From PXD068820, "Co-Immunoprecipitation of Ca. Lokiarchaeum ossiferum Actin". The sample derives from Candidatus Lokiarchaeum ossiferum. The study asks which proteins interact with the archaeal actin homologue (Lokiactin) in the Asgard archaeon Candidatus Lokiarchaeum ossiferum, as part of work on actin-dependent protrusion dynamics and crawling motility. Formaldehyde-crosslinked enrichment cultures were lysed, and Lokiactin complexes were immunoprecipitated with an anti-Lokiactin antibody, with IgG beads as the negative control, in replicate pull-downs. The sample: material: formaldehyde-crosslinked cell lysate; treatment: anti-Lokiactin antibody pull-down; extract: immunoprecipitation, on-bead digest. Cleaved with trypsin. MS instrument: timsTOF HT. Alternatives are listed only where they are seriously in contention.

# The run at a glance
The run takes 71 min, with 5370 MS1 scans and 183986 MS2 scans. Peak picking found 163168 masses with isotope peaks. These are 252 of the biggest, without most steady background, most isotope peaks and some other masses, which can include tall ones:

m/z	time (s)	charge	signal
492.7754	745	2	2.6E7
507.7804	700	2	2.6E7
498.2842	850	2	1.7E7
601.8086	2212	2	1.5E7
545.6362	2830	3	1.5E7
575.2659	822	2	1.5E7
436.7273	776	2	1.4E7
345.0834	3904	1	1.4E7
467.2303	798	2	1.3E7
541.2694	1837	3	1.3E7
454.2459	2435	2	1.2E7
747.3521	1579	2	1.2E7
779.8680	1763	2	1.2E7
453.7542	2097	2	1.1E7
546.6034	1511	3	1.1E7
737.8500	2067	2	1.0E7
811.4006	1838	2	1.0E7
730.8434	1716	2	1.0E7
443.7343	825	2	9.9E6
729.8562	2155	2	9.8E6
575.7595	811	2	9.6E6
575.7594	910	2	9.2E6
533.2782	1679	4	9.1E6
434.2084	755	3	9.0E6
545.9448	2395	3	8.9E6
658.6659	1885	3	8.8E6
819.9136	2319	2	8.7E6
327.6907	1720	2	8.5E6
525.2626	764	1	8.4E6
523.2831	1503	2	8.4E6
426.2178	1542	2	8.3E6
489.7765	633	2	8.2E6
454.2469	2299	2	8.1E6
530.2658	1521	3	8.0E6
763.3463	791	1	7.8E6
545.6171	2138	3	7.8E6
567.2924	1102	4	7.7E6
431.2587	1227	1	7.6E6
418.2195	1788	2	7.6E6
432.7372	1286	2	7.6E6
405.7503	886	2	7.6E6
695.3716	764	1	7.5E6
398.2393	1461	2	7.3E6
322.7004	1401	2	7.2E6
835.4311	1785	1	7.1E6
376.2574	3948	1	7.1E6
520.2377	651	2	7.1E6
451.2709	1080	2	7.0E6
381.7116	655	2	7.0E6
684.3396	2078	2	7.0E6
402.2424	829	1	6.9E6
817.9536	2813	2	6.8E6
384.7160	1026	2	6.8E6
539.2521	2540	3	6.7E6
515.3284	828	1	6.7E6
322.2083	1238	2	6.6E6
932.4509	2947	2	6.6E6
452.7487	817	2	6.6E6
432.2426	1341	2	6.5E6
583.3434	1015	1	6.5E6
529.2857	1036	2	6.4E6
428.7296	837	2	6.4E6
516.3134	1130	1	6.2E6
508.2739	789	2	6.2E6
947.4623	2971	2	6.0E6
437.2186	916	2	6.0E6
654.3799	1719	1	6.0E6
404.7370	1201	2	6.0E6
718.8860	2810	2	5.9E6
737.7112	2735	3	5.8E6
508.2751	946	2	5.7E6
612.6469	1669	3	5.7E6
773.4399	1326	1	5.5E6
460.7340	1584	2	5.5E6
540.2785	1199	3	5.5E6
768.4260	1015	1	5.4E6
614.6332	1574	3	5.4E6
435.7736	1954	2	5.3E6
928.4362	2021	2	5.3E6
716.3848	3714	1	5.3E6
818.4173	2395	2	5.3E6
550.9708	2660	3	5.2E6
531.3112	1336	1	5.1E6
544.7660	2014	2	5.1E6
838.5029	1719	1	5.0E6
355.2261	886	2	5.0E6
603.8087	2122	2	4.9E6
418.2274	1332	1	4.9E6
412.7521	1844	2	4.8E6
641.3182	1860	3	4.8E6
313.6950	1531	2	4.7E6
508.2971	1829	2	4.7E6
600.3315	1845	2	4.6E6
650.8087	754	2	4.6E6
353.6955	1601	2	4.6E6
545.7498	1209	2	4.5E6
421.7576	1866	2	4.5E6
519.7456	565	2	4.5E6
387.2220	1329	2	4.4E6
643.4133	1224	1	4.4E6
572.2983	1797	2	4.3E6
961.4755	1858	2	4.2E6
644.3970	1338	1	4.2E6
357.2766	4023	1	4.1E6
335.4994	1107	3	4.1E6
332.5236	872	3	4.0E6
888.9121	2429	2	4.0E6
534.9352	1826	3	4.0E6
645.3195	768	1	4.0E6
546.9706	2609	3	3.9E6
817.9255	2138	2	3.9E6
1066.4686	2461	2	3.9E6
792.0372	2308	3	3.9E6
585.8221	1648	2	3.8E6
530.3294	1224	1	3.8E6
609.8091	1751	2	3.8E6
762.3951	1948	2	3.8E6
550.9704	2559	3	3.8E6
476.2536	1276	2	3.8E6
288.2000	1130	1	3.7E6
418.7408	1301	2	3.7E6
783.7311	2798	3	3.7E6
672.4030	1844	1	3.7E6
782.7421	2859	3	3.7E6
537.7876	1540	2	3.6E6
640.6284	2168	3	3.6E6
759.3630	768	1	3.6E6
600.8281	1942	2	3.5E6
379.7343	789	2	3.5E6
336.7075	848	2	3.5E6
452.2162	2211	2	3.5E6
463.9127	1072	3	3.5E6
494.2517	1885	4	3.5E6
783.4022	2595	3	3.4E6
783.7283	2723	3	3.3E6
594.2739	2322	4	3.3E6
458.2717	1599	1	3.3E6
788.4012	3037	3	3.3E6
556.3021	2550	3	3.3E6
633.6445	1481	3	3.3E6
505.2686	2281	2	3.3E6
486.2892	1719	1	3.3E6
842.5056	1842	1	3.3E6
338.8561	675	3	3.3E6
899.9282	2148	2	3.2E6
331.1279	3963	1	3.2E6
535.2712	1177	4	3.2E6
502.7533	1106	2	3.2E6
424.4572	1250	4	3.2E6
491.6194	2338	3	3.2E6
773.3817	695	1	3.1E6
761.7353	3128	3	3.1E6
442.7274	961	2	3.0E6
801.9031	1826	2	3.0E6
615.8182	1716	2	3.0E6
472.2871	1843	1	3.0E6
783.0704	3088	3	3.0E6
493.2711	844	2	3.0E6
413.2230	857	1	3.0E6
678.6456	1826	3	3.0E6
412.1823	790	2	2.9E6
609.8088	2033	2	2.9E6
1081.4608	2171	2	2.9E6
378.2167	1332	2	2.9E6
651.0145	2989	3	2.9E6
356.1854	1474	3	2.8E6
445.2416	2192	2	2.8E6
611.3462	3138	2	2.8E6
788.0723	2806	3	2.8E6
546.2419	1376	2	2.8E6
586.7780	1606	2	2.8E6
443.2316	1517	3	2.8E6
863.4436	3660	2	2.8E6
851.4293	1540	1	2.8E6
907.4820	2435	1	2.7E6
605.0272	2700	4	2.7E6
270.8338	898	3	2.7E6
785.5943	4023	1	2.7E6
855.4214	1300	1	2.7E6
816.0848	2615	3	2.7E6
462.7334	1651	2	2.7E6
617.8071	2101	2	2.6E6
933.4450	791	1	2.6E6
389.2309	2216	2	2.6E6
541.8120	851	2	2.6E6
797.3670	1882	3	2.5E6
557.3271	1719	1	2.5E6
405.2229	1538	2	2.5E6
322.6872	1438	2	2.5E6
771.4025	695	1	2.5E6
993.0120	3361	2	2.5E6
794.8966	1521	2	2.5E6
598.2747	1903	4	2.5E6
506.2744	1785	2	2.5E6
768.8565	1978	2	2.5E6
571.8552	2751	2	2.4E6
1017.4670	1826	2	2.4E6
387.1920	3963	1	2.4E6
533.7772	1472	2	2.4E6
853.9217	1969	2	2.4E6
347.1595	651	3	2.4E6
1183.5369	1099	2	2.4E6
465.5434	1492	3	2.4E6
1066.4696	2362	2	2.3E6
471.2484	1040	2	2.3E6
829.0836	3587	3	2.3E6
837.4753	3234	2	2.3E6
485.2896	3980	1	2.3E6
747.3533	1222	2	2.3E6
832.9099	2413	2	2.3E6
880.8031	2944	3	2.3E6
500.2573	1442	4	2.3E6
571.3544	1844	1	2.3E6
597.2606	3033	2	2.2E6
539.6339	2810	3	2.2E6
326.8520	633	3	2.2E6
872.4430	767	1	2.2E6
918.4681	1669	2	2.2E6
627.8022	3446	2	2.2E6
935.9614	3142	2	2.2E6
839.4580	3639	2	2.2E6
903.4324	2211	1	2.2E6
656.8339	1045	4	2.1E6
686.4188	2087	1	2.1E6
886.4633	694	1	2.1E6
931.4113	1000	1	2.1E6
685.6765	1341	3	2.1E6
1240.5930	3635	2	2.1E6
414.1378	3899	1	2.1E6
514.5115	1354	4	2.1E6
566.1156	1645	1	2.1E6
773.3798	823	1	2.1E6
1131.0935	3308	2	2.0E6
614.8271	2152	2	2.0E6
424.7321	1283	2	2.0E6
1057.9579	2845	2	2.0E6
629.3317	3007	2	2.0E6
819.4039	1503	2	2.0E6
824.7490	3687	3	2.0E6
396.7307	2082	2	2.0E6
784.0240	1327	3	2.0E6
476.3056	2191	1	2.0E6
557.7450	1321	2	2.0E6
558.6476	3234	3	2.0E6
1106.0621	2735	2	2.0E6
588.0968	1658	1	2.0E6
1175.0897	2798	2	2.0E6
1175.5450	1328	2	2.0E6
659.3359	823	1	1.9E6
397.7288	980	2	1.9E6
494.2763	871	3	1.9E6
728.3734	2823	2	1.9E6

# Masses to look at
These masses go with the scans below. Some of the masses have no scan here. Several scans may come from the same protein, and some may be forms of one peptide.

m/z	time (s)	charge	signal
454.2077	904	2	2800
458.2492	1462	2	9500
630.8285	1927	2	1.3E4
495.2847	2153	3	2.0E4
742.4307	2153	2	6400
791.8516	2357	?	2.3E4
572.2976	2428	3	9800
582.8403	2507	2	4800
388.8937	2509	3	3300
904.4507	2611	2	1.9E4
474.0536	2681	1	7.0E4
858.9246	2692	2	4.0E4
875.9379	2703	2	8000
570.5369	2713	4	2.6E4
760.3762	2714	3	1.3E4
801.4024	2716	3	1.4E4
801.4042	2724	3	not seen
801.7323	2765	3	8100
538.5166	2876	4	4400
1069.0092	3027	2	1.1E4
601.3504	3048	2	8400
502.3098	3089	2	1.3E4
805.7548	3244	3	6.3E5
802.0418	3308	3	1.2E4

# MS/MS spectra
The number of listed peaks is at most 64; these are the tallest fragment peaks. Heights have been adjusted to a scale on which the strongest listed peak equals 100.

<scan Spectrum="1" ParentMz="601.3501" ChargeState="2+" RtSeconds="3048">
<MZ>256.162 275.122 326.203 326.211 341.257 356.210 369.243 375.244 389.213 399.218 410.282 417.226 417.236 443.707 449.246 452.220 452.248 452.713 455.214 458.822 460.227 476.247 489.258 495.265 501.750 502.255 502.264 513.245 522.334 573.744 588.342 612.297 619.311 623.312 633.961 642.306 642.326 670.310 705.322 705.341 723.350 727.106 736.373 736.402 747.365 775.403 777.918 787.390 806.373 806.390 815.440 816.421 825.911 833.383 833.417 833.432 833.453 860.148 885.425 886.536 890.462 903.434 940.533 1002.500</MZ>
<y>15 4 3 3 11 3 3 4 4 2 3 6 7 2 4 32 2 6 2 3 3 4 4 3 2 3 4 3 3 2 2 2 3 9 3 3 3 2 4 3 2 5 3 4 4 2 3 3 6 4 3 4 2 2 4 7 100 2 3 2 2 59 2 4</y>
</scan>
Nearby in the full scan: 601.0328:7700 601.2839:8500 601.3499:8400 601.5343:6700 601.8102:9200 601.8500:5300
Best hit: AALIPIFQNSK
P(correct): 0.99
Other possibilities: none in contention
Protein: Uncharacterized protein (NEF87_001813, A0ABY6HQB3)
What each peak is: y4 (476.247); y5 (623.312); y6 (736.402); y7 (833.453); y7(2+) (417.226); b3 (256.162); b4 (369.243); y7-H2O (815.440); y7-NH3 (816.421)
Further peaks fit a co-eluting peptide: LSVPTSEWQR (2+, m/z 601.81): y3 (489.258); y6 (806.373); y7 (903.434); y8 (1002.500)

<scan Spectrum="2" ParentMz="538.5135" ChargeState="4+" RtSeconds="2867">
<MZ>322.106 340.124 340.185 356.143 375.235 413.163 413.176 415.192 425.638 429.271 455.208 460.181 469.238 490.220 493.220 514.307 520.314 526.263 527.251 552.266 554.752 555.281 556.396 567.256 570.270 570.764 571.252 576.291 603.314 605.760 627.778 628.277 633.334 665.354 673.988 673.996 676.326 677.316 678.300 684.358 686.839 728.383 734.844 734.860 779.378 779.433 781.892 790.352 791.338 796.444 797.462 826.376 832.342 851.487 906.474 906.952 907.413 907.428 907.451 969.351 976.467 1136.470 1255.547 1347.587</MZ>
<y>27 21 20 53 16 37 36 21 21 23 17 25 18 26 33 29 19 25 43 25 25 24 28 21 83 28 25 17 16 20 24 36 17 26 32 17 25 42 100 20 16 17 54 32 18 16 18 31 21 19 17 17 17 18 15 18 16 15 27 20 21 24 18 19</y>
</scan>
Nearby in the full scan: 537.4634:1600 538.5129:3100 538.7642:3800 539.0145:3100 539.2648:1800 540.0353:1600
Best hit: IPEETILTDSHHVWC[Carbamidomethyl]WK
P(correct): 0.90
Other possibilities: none in contention
Protein: Glucose import ATP-binding protein GlcV (NEF87_000727, A0ABY6HNI6)
What each peak is: y3 (493.220); y9(2+) (627.778); y10(2+) (678.300); y11(2+) (734.844); b3 (340.185); b4 (469.238); b5 (570.270); b7 (796.444); b5-H2O (552.266); b6-H2O (665.354); int DSH (340.124); int PEE (356.143); int TILT (429.271); y9(2+) isotope (628.277)

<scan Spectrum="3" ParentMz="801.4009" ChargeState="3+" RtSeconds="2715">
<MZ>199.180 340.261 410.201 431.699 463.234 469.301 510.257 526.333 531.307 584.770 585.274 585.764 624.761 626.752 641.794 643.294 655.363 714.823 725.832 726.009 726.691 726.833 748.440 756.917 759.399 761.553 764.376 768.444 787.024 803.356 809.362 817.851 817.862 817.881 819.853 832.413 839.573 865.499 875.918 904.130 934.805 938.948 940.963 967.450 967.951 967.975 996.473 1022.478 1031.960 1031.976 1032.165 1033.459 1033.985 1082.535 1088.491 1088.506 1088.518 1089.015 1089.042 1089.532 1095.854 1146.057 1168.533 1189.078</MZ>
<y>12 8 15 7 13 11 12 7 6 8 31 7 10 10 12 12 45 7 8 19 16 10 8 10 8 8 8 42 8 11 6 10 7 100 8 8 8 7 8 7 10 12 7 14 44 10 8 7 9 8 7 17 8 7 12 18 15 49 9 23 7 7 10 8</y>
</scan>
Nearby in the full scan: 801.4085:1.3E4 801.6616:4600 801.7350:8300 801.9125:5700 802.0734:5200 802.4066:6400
Best hit: IILEGEIPSPANPPNGC[Carbamidomethyl]SFHPR
P(correct): 0.99
Other possibilities: none in contention
Protein: Glucose import ATP-binding protein GlcV (NEF87_000727, A0ABY6HNI6)
What each peak is: y6 (803.356); y10 (1168.533); y10(2+) (584.770); y11(2+) (641.794); y13(2+) (725.832); y15(2+) (817.881); y17(2+) (938.948); y18(2+) (967.450); y19(2+) (1031.976); y20(2+) (1088.518); y20(3+) (726.009); b3 (340.261); b4 (469.301); b5 (526.333); b6 (655.363); b7 (768.444); b8 (865.499); y15-NH3(2+) (809.362); a2 (199.180)

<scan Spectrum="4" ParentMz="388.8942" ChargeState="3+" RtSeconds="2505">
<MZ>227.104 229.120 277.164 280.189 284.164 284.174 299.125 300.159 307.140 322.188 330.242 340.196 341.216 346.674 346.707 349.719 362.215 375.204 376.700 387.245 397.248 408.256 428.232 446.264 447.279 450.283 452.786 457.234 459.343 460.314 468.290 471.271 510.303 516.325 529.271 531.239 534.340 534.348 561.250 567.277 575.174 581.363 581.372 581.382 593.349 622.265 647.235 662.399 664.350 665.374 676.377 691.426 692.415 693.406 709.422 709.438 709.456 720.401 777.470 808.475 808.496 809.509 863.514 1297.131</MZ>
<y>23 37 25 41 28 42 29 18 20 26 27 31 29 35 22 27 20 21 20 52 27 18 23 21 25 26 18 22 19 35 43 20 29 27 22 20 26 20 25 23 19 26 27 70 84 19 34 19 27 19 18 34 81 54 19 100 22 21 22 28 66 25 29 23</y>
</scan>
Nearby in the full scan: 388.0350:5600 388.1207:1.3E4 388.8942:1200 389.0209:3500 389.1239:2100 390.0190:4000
Best hit: GADLVQLALHK
P(correct): 0.95
Other possibilities: none in contention
Protein: Uncharacterized protein (NEF87_001813, A0ABY6HQB3)
What each peak is: y2 (284.174); y3 (397.248); y4 (468.290); y5 (581.372); y6 (709.438); y7 (808.496); y4-H2O (450.283); y6-NH3 (692.415); y6-NH3(2+) (346.707); y8-NH3(2+) (452.786); y9-NH3(2+) (510.303); b6-NH3 (567.277); b9-H2O (863.514); int LVQ (341.216)

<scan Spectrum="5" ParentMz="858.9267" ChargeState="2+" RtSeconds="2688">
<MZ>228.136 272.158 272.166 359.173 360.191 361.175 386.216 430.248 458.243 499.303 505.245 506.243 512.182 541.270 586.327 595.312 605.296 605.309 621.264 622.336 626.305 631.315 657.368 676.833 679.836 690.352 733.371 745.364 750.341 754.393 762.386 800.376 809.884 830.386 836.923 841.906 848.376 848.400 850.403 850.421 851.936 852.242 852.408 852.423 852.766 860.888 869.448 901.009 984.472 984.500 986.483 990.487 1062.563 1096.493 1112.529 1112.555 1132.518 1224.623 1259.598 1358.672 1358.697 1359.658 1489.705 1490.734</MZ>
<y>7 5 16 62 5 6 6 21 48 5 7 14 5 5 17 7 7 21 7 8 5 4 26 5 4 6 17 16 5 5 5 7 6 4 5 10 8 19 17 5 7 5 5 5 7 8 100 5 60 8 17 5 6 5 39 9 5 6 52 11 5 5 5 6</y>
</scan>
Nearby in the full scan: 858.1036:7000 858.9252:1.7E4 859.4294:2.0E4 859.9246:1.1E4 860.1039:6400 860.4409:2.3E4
Best hit: VQMVFQDPDASLNPR
P(correct): 0.99
Other possibilities: none in contention
Protein: Glucose import ATP-binding protein GlcV (NEF87_000727, A0ABY6HNI6)
What each peak is: y3 (386.216); y4 (499.303); y5 (586.327); y6 (657.368); y8 (869.448); y9 (984.472); y10 (1112.529); y11 (1259.598); y12 (1358.672); y12(2+) (679.836); y13 (1489.705); y13(2+) (745.364); b2 (228.136); b3 (359.173); b4 (458.243); b5 (605.309); b6 (733.371); b7 (848.400); y7-H2O (754.393); y8-NH3 (852.423); y14-H2O(2+) (800.376); b7-H2O (830.386); a4 (430.248); p-NH3(2+) (850.403); int ASL (272.158); int QMVF (506.243)

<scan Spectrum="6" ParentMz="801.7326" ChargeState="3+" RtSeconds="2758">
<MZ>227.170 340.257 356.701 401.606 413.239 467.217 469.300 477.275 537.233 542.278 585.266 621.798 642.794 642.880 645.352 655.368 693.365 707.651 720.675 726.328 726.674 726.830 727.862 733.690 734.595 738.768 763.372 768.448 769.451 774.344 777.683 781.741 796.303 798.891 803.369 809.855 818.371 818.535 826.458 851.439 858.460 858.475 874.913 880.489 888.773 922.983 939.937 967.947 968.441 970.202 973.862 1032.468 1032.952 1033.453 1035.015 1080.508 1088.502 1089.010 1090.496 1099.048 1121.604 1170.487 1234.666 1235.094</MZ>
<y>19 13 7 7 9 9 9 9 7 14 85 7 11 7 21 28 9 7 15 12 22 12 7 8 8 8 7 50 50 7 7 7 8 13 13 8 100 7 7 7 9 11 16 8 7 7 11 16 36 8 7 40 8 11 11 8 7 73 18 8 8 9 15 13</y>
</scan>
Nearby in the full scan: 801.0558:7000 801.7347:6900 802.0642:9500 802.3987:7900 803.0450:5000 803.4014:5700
Relative to scan 3, the neutral mass is about 1.00 Da heavier. Shared peaks include that scan's b3, b4, b6, b7 and y6. Moved by the same mass, divided by the ion's charge: scan 3's y10(2+) to 585.266, y13(2+) to 726.328, y15(2+) to 818.371, y18(2+) to 967.947, y19(2+) to 1032.468.
Best hit: IILEGEIPSPANPPN[Deamidated]GC[Carbamidomethyl]SFHPR
P(correct): 0.80
Other possibilities: another sequence or form 0.20
Protein: Glucose import ATP-binding protein GlcV (NEF87_000727, A0ABY6HNI6), if the peptide is right
What each peak is: y6 (803.369); y10(2+) (585.266); y13(2+) (726.328); y15(2+) (818.371); y16(2+) (874.913); y18(2+) (967.947); y19(2+) (1032.468); y20(2+) (1089.010); b3 (340.257); b4 (469.300); b6 (655.368); b7 (768.448); b12 (1234.666); y15-NH3(2+) (809.855); y20-NH3(2+) (1080.508); int ILEG (413.239); y13(2+) isotope (726.830); y18(2+) isotope (968.441)

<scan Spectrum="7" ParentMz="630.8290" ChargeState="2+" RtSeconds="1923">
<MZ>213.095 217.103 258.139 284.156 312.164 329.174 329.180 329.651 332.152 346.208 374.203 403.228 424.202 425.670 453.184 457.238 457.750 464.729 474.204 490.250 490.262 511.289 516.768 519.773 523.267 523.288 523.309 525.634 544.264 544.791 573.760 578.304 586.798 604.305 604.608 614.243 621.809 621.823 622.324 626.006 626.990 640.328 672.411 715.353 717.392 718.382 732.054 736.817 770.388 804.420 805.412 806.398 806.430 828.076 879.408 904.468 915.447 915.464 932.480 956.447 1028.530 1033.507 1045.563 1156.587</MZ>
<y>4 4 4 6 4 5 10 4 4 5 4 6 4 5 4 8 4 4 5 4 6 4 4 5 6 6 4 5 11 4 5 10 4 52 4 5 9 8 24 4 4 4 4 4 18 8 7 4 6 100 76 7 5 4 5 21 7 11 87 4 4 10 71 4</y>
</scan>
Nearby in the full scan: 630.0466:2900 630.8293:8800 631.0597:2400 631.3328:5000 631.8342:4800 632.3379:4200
Best hit: SQLQSINSDLR
P(correct): 0.99
Other possibilities: none in contention
Protein: Uncharacterized protein (NEF87_001813, A0ABY6HQB3)
What each peak is: y3 (403.228); y4 (490.262); y5 (604.305); y6 (717.392); y7 (804.420); y8 (932.480); y9 (1045.563); y9(2+) (523.288); b3 (329.180); b4 (457.238); b5 (544.264); y8-NH3 (915.447); y9-NH3 (1028.530); y10-NH3 (1156.587); y10-H2O(2+) (578.304); b6-NH3 (640.328); b9-NH3 (956.447); p-H2O(2+) (621.823); p-NH3(2+) (622.324)

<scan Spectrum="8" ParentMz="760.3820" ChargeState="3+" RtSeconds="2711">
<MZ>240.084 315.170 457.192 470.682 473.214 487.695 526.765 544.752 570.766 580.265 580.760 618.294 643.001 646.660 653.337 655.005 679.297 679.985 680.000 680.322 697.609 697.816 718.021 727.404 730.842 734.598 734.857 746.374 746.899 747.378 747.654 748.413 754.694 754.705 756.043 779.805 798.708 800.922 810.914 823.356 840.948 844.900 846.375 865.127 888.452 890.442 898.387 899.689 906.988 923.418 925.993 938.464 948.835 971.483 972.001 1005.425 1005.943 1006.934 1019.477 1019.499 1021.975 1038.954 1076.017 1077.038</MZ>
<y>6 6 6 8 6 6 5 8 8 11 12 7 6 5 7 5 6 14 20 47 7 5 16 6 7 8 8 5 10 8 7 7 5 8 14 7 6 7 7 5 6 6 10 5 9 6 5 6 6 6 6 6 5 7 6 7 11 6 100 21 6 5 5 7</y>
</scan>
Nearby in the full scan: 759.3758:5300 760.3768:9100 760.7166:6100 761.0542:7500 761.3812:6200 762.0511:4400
Best hit: KIPEETILTDSHHVWC[Carbamidomethyl]WK
P(correct): 0.60
Other possibilities: another sequence or form 0.40
Protein: Glucose import ATP-binding protein GlcV (NEF87_000727, A0ABY6HNI6), if the peptide is right
What each peak is: y4 (679.297); y11(2+) (734.857); y16(2+) (1019.477); y16(3+) (679.985); y17(2+) (1076.017); b14(2+) (800.922); y6-NH3 (898.387); p-NH3(3+) (754.705); int PEET (457.192)

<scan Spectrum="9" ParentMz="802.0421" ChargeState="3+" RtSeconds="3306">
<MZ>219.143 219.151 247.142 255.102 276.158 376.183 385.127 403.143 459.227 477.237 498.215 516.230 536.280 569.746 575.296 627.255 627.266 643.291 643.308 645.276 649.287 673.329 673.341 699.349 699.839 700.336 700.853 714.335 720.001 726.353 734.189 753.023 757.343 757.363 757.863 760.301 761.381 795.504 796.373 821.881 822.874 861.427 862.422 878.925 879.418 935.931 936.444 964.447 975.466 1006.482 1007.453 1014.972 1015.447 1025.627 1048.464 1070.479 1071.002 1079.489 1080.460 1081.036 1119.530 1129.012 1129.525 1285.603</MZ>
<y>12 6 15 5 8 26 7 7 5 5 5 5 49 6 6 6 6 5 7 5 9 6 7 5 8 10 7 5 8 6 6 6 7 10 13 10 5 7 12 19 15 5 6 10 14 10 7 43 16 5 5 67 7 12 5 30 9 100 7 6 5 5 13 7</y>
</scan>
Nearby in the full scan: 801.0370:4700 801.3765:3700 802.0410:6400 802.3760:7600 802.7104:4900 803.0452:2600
Best hit: FVETGDIEDIFYNTSHPYTR
P(correct): 0.99
Other possibilities: none in contention
Protein: Glucose import ATP-binding protein GlcV (NEF87_000727, A0ABY6HNI6)
What each peak is: y4 (536.280); y5 (673.341); y7 (861.427); y8 (975.466); y10 (1285.603); y10(2+) (643.308); y11(2+) (699.839); y12(2+) (757.363); y13(2+) (821.881); y15(2+) (935.931); y16(2+) (964.447); y17(2+) (1014.972); y18(2+) (1079.489); y18(3+) (720.001); y19(2+) (1129.012); y19(3+) (753.023); b2 (247.142); b3 (376.183); b4 (477.237); b6 (649.287); b10 (1119.530); y18-H2O(2+) (1070.479); b4-H2O (459.227); a2 (219.151); p-NH3(3+) (796.373); y11(2+) isotope (700.336); y12(2+) isotope (757.863)

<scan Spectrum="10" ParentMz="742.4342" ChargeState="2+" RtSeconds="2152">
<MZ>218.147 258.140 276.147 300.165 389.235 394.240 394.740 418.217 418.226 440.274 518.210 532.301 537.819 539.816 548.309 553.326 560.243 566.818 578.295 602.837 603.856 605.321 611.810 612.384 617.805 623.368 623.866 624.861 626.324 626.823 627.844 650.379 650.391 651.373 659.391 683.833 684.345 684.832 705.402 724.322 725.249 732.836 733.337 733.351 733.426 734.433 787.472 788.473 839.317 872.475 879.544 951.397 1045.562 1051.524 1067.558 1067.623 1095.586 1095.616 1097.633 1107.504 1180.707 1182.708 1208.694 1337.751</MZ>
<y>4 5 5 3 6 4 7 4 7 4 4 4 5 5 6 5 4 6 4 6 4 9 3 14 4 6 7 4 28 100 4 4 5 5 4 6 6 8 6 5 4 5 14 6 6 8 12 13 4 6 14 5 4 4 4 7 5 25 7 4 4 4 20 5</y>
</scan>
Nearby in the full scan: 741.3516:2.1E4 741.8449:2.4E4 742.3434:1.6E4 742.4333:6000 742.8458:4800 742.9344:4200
Best hit: ALLSARPAVSEIEK
P(correct): 0.90
Other possibilities: none in contention
Protein: Glucose import ATP-binding protein GlcV (NEF87_000727, A0ABY6HNI6)
What each peak is: y3 (389.235); y5 (605.321); y8 (872.475); y12(2+) (650.379); b6 (612.384); b9 (879.544); b9(2+) (440.274); b11 (1095.616); b11(2+) (548.309); b12 (1208.694); b13 (1337.751); y2-H2O (258.140); a11 (1067.623); a12 (1180.707); p-H2O(2+) (733.426)

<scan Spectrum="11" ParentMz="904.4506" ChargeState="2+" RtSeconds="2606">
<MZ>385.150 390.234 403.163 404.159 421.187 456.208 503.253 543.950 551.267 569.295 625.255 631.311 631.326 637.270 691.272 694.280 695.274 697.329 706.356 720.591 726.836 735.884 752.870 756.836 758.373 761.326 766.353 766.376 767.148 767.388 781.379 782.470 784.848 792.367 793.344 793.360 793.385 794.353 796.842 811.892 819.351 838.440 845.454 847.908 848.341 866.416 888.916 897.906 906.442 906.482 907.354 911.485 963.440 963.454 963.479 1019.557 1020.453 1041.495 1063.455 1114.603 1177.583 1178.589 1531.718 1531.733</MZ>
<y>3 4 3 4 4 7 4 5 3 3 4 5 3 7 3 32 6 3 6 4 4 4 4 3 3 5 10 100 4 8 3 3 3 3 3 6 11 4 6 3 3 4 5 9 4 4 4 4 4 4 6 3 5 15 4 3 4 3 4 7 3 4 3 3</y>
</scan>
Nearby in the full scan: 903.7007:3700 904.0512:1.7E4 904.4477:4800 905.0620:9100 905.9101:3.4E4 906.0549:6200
Best hit: LYPEQTLGIVGESGC[Carbamidomethyl]GK
P(correct): 0.99
Other possibilities: none in contention
Protein: Glucose import ATP-binding protein GlcV (NEF87_000727, A0ABY6HNI6)
What each peak is: y4 (421.187); y6 (637.270); y7 (694.280); y8 (793.344); y9 (906.442); y10 (963.454); y12 (1177.583); y15 (1531.733); y15(2+) (766.376); y16(2+) (847.908); b4 (503.253); b5 (631.311); b7 (845.454); b10 (1114.603); y4-NH3 (404.159); int PEQT (456.208); int PEQTL (569.295); y12 isotope (1178.589)

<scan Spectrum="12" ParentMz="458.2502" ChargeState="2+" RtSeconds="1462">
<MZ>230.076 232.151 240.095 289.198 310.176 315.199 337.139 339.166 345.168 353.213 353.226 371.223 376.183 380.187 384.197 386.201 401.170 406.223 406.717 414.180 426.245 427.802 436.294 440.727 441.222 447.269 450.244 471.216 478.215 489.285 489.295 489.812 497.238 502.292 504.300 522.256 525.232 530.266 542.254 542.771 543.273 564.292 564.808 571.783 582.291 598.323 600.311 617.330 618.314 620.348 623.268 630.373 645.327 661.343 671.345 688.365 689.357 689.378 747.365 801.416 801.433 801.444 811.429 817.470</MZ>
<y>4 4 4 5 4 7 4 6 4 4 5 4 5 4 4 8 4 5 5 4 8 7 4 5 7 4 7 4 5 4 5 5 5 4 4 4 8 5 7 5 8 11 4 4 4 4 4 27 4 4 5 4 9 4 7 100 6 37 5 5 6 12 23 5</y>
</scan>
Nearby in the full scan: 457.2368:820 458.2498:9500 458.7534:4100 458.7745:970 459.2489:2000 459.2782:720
Best hit: NLADNLQK
P(correct): 0.95
Other possibilities: none in contention
Protein: Uncharacterized protein (NEF87_001813, A0ABY6HQB3)
What each peak is: y4 (502.292); y5 (617.330); y6 (688.365); y7 (801.444); y3-NH3 (371.223); y6-NH3 (671.345); int DNLQ (471.216)

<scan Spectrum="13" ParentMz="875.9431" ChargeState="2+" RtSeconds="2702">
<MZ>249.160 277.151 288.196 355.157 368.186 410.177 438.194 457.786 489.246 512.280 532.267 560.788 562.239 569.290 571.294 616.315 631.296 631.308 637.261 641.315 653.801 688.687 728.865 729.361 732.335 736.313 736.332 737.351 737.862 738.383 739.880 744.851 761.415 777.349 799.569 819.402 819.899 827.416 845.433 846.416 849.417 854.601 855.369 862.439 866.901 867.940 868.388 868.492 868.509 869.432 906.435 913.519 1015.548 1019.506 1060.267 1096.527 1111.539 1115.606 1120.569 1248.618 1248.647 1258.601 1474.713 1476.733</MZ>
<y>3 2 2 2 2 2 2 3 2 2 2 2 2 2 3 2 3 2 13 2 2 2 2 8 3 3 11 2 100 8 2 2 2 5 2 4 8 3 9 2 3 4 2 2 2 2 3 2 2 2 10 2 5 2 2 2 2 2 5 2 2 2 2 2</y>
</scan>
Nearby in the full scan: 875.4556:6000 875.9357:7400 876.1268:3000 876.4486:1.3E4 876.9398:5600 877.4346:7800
Against scan 11, this peptide measures about 57.02 Da lighter. The peaks in common include that scan's b5. Moved by the same mass: scan 11's y7 to 637.261, y8 to 736.332, y9 to 849.417, y10 to 906.435, y12 to 1120.569.
Best hit: LYPEQTLGIVGESGCGK
P(correct): 0.99
Other possibilities: none in contention
Protein: Glucose import ATP-binding protein GlcV (NEF87_000727, A0ABY6HNI6)
What each peak is: y7 (637.261); y8 (736.332); y9 (849.417); y10 (906.435); y11 (1019.506); y12 (1120.569); y12(2+) (560.788); y13 (1248.618); y15 (1474.713); y15(2+) (737.862); y16(2+) (819.402); b2 (277.151); b5 (631.308); b7 (845.433); b9 (1015.548); y6-H2O (562.239); y13-NH3(2+) (616.315); y15-H2O(2+) (728.865); y15-NH3(2+) (729.361); b7-H2O (827.416); a2 (249.160); int PEQTL (569.290); y16(2+) isotope (819.899)

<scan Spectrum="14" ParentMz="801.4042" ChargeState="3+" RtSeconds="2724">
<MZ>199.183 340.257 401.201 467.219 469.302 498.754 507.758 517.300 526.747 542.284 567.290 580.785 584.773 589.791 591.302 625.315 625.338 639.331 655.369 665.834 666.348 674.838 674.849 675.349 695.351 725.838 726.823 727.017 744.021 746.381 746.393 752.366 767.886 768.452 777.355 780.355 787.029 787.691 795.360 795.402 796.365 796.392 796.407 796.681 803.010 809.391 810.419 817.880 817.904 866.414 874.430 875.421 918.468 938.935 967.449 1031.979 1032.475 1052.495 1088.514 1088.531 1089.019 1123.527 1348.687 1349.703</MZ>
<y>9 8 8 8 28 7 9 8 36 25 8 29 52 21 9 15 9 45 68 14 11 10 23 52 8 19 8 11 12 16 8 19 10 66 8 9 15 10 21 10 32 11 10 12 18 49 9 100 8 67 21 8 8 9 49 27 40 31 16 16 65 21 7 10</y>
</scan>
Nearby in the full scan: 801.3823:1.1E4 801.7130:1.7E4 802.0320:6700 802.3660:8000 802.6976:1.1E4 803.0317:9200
Same precursor as scan 3 and at about the same time. Shared peaks include scan 3's b7, y10(2+), y13(2+), y15(2+), y17(2+), y18(2+), y19(2+) and y20(2+).
Best hit: IILEGEIPSPANPPNGC[Carbamidomethyl]SFHPR
P(correct): 0.90
Other possibilities: none in contention
Protein: Glucose import ATP-binding protein GlcV (NEF87_000727, A0ABY6HNI6)
What each peak is: y10(2+) (584.773); y13(2+) (725.838); y15(2+) (817.880); y16(2+) (874.430); y17(2+) (938.935); y18(2+) (967.449); y19(2+) (1031.979); y20(2+) (1088.514); b3 (340.257); b4 (469.302); b6 (655.369); b7 (768.452); y5-H2O (625.315); a2 (199.183); p-H2O(3+) (795.402); y19(2+) isotope (1032.475)

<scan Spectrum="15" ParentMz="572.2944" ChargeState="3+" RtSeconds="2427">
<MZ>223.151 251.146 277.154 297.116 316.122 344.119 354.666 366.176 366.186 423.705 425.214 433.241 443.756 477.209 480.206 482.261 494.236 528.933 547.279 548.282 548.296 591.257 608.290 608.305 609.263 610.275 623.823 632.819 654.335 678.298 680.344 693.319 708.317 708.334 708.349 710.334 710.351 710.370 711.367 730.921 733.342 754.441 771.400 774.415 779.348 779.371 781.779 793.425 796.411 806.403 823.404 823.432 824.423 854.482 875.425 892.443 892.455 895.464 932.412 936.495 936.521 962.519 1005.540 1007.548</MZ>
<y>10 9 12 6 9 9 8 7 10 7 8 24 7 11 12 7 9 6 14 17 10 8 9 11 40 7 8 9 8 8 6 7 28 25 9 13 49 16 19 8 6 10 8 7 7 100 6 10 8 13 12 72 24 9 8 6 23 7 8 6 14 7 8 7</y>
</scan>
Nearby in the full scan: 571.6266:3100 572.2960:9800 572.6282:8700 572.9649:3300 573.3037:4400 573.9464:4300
Best hit: DHIQDVALLYNAQSK
P(correct): 0.99
Other possibilities: none in contention
Protein: Uncharacterized protein (NEF87_001813, A0ABY6HQB3)
What each peak is: y4 (433.241); y5 (547.279); y6 (710.351); y7 (823.432); y8 (936.521); y9 (1007.548); b3 (366.176); b4 (494.236); b5 (609.263); b6 (708.334); b6(2+) (354.666); b7 (779.371); b8 (892.455); b9 (1005.540); y6-NH3 (693.319); y7-NH3 (806.403); b4-NH3 (477.209); b5-H2O (591.257); b8-NH3 (875.425); b11-H2O(2+) (632.819); int LY (277.154)

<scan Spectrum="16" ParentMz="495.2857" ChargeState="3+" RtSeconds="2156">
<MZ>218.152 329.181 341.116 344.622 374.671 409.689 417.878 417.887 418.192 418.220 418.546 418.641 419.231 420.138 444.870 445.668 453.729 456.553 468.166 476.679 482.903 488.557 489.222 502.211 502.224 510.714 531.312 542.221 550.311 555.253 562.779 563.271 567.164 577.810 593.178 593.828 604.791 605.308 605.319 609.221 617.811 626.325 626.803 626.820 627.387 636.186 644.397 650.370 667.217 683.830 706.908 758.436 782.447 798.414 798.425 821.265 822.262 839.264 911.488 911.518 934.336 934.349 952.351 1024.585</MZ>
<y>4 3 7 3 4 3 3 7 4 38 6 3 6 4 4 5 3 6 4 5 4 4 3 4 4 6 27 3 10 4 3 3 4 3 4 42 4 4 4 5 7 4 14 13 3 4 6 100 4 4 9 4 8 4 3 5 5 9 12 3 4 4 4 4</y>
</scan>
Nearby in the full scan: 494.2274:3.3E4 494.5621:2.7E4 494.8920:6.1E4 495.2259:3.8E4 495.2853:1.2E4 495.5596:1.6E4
Best hit: ALLSARPAVSEIEK
P(correct): 0.90
Other possibilities: none in contention
Protein: Glucose import ATP-binding protein GlcV (NEF87_000727, A0ABY6HNI6)
What each peak is: y5 (605.319); y10(2+) (550.311); y11(2+) (593.828); y12(2+) (650.370); y13(2+) (706.908)

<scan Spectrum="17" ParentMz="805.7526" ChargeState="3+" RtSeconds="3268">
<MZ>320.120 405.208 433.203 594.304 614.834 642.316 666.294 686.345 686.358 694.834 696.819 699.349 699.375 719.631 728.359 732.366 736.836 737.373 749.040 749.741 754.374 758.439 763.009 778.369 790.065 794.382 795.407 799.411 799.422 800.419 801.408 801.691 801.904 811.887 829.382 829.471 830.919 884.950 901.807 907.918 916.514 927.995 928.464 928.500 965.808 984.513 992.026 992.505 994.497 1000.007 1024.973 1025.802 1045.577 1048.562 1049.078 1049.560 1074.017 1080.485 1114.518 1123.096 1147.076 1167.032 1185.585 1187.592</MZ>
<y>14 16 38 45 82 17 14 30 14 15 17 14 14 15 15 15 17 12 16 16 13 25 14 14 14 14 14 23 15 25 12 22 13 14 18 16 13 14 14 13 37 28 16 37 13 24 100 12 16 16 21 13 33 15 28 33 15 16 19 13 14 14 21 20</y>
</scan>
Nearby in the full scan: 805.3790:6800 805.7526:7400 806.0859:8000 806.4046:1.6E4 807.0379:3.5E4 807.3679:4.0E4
Best hit: NGFIQRLKDDPSQSANLLAEAK
P(correct): 0.40
Other possibilities: another sequence or form 0.60
What each peak is: y7 (758.439); y9 (916.514); y12(2+) (614.834); y17(2+) (928.500); y19(2+) (1049.078); b7 (829.471); b12(2+) (686.358)

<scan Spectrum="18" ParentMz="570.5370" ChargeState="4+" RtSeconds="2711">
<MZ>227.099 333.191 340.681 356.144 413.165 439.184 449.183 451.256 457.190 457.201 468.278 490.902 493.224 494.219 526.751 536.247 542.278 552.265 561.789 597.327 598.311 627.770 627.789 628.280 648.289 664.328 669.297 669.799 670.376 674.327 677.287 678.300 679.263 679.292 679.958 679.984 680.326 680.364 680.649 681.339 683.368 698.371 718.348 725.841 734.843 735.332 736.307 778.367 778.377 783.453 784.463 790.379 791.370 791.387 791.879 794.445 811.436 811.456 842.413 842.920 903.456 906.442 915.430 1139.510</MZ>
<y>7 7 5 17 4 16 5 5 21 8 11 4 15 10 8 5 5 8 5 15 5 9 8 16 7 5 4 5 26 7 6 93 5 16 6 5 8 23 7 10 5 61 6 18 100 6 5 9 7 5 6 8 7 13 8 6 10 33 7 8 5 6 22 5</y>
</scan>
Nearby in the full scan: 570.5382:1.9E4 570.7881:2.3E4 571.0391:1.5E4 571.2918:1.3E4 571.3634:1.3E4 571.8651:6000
Against scan 2, the neutral mass is about 128.09 Da heavier. The peaks in common include that scan's y3, y9(2+), y10(2+) and y11(2+). Moved by the same mass: that scan's b3 to 468.278 (b4 here), b4 to 597.327 (b5 here), b5 to 698.371 (b6 here).
Best hit: KIPEETILTDSHHVWC[Carbamidomethyl]WK
P(correct): 0.99
Other possibilities: none in contention
Protein: Glucose import ATP-binding protein GlcV (NEF87_000727, A0ABY6HNI6)
What each peak is: y2 (333.191); y3 (493.224); y4 (679.292); y5 (778.367); y6 (915.430); y7(2+) (526.751); y8 (1139.510); y9(2+) (627.770); y10(2+) (678.300); y11(2+) (734.843); y12(2+) (791.387); y14(2+) (906.442); y16(3+) (679.984); b4 (468.278); b5 (597.327); b6 (698.371); b7 (811.456); y10-H2O(2+) (669.297); y10-NH3(2+) (669.799); y11-H2O(2+) (725.841); b4-NH3 (451.256); b6-H2O (680.364); b6-NH3 (681.339); b6-H2O(2+) (340.681); b7-NH3 (794.445); a6 (670.376); int PEE (356.144); int PEET (457.190)

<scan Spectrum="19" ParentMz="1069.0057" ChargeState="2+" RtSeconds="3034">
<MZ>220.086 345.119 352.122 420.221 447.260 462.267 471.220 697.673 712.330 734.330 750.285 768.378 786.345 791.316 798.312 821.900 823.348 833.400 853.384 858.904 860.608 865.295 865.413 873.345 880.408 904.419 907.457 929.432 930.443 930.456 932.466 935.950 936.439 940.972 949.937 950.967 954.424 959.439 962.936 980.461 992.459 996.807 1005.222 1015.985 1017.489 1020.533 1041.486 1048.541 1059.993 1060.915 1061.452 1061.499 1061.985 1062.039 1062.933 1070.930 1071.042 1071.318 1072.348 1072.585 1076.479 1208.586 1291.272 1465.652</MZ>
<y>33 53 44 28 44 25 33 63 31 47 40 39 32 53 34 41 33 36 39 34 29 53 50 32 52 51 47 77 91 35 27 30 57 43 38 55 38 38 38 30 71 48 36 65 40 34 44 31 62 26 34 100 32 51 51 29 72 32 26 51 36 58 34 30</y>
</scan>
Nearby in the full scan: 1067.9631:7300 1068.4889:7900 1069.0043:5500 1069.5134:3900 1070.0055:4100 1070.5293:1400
Best hit: no peptide assigned

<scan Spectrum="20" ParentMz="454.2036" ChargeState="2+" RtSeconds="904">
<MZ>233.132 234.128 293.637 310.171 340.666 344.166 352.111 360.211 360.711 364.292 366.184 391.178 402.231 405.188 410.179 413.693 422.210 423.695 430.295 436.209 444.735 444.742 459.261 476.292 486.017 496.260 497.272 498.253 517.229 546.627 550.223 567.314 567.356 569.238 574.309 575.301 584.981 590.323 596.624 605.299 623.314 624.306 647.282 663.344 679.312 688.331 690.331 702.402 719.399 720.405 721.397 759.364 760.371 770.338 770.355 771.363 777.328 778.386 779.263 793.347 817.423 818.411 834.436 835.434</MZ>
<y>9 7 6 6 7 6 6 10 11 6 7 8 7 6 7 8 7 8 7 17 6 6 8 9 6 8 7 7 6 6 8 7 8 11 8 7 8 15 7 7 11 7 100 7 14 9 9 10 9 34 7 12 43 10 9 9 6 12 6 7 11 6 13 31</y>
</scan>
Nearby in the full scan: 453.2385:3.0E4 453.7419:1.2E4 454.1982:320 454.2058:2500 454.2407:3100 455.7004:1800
Best hit: M[Oxidation]LPEC[Carbamidomethyl]NK
P(correct): 0.90
Other possibilities: none in contention
Protein: Glucose import ATP-binding protein GlcV (NEF87_000727, A0ABY6HNI6)
What each peak is: y4 (550.223); y5 (647.282); y6 (760.371); a2 (233.132)

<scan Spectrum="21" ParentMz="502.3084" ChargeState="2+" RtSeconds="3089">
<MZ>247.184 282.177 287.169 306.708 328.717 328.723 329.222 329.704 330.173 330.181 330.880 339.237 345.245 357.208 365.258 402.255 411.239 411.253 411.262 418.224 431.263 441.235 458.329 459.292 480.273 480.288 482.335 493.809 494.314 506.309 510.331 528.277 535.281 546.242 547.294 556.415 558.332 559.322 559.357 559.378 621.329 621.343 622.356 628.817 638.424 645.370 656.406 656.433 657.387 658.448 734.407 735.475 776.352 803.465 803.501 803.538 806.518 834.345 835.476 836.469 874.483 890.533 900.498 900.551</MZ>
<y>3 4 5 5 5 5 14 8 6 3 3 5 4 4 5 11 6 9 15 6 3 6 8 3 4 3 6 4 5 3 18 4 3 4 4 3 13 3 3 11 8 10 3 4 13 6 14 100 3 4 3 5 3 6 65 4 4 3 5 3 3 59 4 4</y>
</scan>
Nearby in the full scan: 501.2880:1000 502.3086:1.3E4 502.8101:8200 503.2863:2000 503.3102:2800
Best hit: none found

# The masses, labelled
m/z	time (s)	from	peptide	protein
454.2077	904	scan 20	M[Oxidation]LPEC[Carbamidomethyl]NK	Glucose import ATP-binding protein GlcV (A0ABY6HNI6)
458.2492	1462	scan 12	NLADNLQK	Uncharacterized protein (A0ABY6HQB3)
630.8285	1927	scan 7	SQLQSINSDLR	Uncharacterized protein (A0ABY6HQB3)
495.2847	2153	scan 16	ALLSARPAVSEIEK	Glucose import ATP-binding protein GlcV (A0ABY6HNI6)
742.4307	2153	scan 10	ALLSARPAVSEIEK	Glucose import ATP-binding protein GlcV (A0ABY6HNI6)
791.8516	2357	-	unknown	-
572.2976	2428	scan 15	DHIQDVALLYNAQSK	Uncharacterized protein (A0ABY6HQB3)
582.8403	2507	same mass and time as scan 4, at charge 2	GADLVQLALHK	Uncharacterized protein (A0ABY6HQB3)
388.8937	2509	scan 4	GADLVQLALHK	Uncharacterized protein (A0ABY6HQB3)
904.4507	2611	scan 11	LYPEQTLGIVGESGC[Carbamidomethyl]GK	Glucose import ATP-binding protein GlcV (A0ABY6HNI6)
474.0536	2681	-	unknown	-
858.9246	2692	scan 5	VQMVFQDPDASLNPR	Glucose import ATP-binding protein GlcV (A0ABY6HNI6)
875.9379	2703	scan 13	LYPEQTLGIVGESGCGK	Glucose import ATP-binding protein GlcV (A0ABY6HNI6)
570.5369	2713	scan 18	KIPEETILTDSHHVWC[Carbamidomethyl]WK	Glucose import ATP-binding protein GlcV (A0ABY6HNI6)
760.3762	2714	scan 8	KIPEETILTDSHHVWC[Carbamidomethyl]WK (uncertain)	Glucose import ATP-binding protein GlcV (A0ABY6HNI6), if the peptide is right
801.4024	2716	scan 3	IILEGEIPSPANPPNGC[Carbamidomethyl]SFHPR	Glucose import ATP-binding protein GlcV (A0ABY6HNI6)
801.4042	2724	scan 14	IILEGEIPSPANPPNGC[Carbamidomethyl]SFHPR	Glucose import ATP-binding protein GlcV (A0ABY6HNI6)
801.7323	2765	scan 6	IILEGEIPSPANPPN[Deamidated]GC[Carbamidomethyl]SFHPR (uncertain)	Glucose import ATP-binding protein GlcV (A0ABY6HNI6), if the peptide is right
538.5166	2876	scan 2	IPEETILTDSHHVWC[Carbamidomethyl]WK	Glucose import ATP-binding protein GlcV (A0ABY6HNI6)
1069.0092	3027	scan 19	unknown	-
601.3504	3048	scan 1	AALIPIFQNSK	Uncharacterized protein (A0ABY6HQB3)
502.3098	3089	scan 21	unknown	-
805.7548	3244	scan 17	NGFIQRLKDDPSQSANLLAEAK (only a guess)	-
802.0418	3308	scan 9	FVETGDIEDIFYNTSHPYTR	Glucose import ATP-binding protein GlcV (A0ABY6HNI6)

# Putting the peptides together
- Scans 1, 4, 7, 12 and 15: 5 peptides of Uncharacterized protein (NEF87_001813, A0ABY6HQB3). These scans cover residues 56-70, 100-107, 110-120 and 160-181 of its 235 residues.
- Scans 2, 3, 5, 9, 10, 11, 13, 14, 16, 18 and 20: 8 peptides of Glucose import ATP-binding protein GlcV (NEF87_000727, A0ABY6HNI6). These scans cover residues 53-69, 108-122, 248-281, 285-306 and 311-335 of its 340 residues. Scans 6 and 8 may belong here too.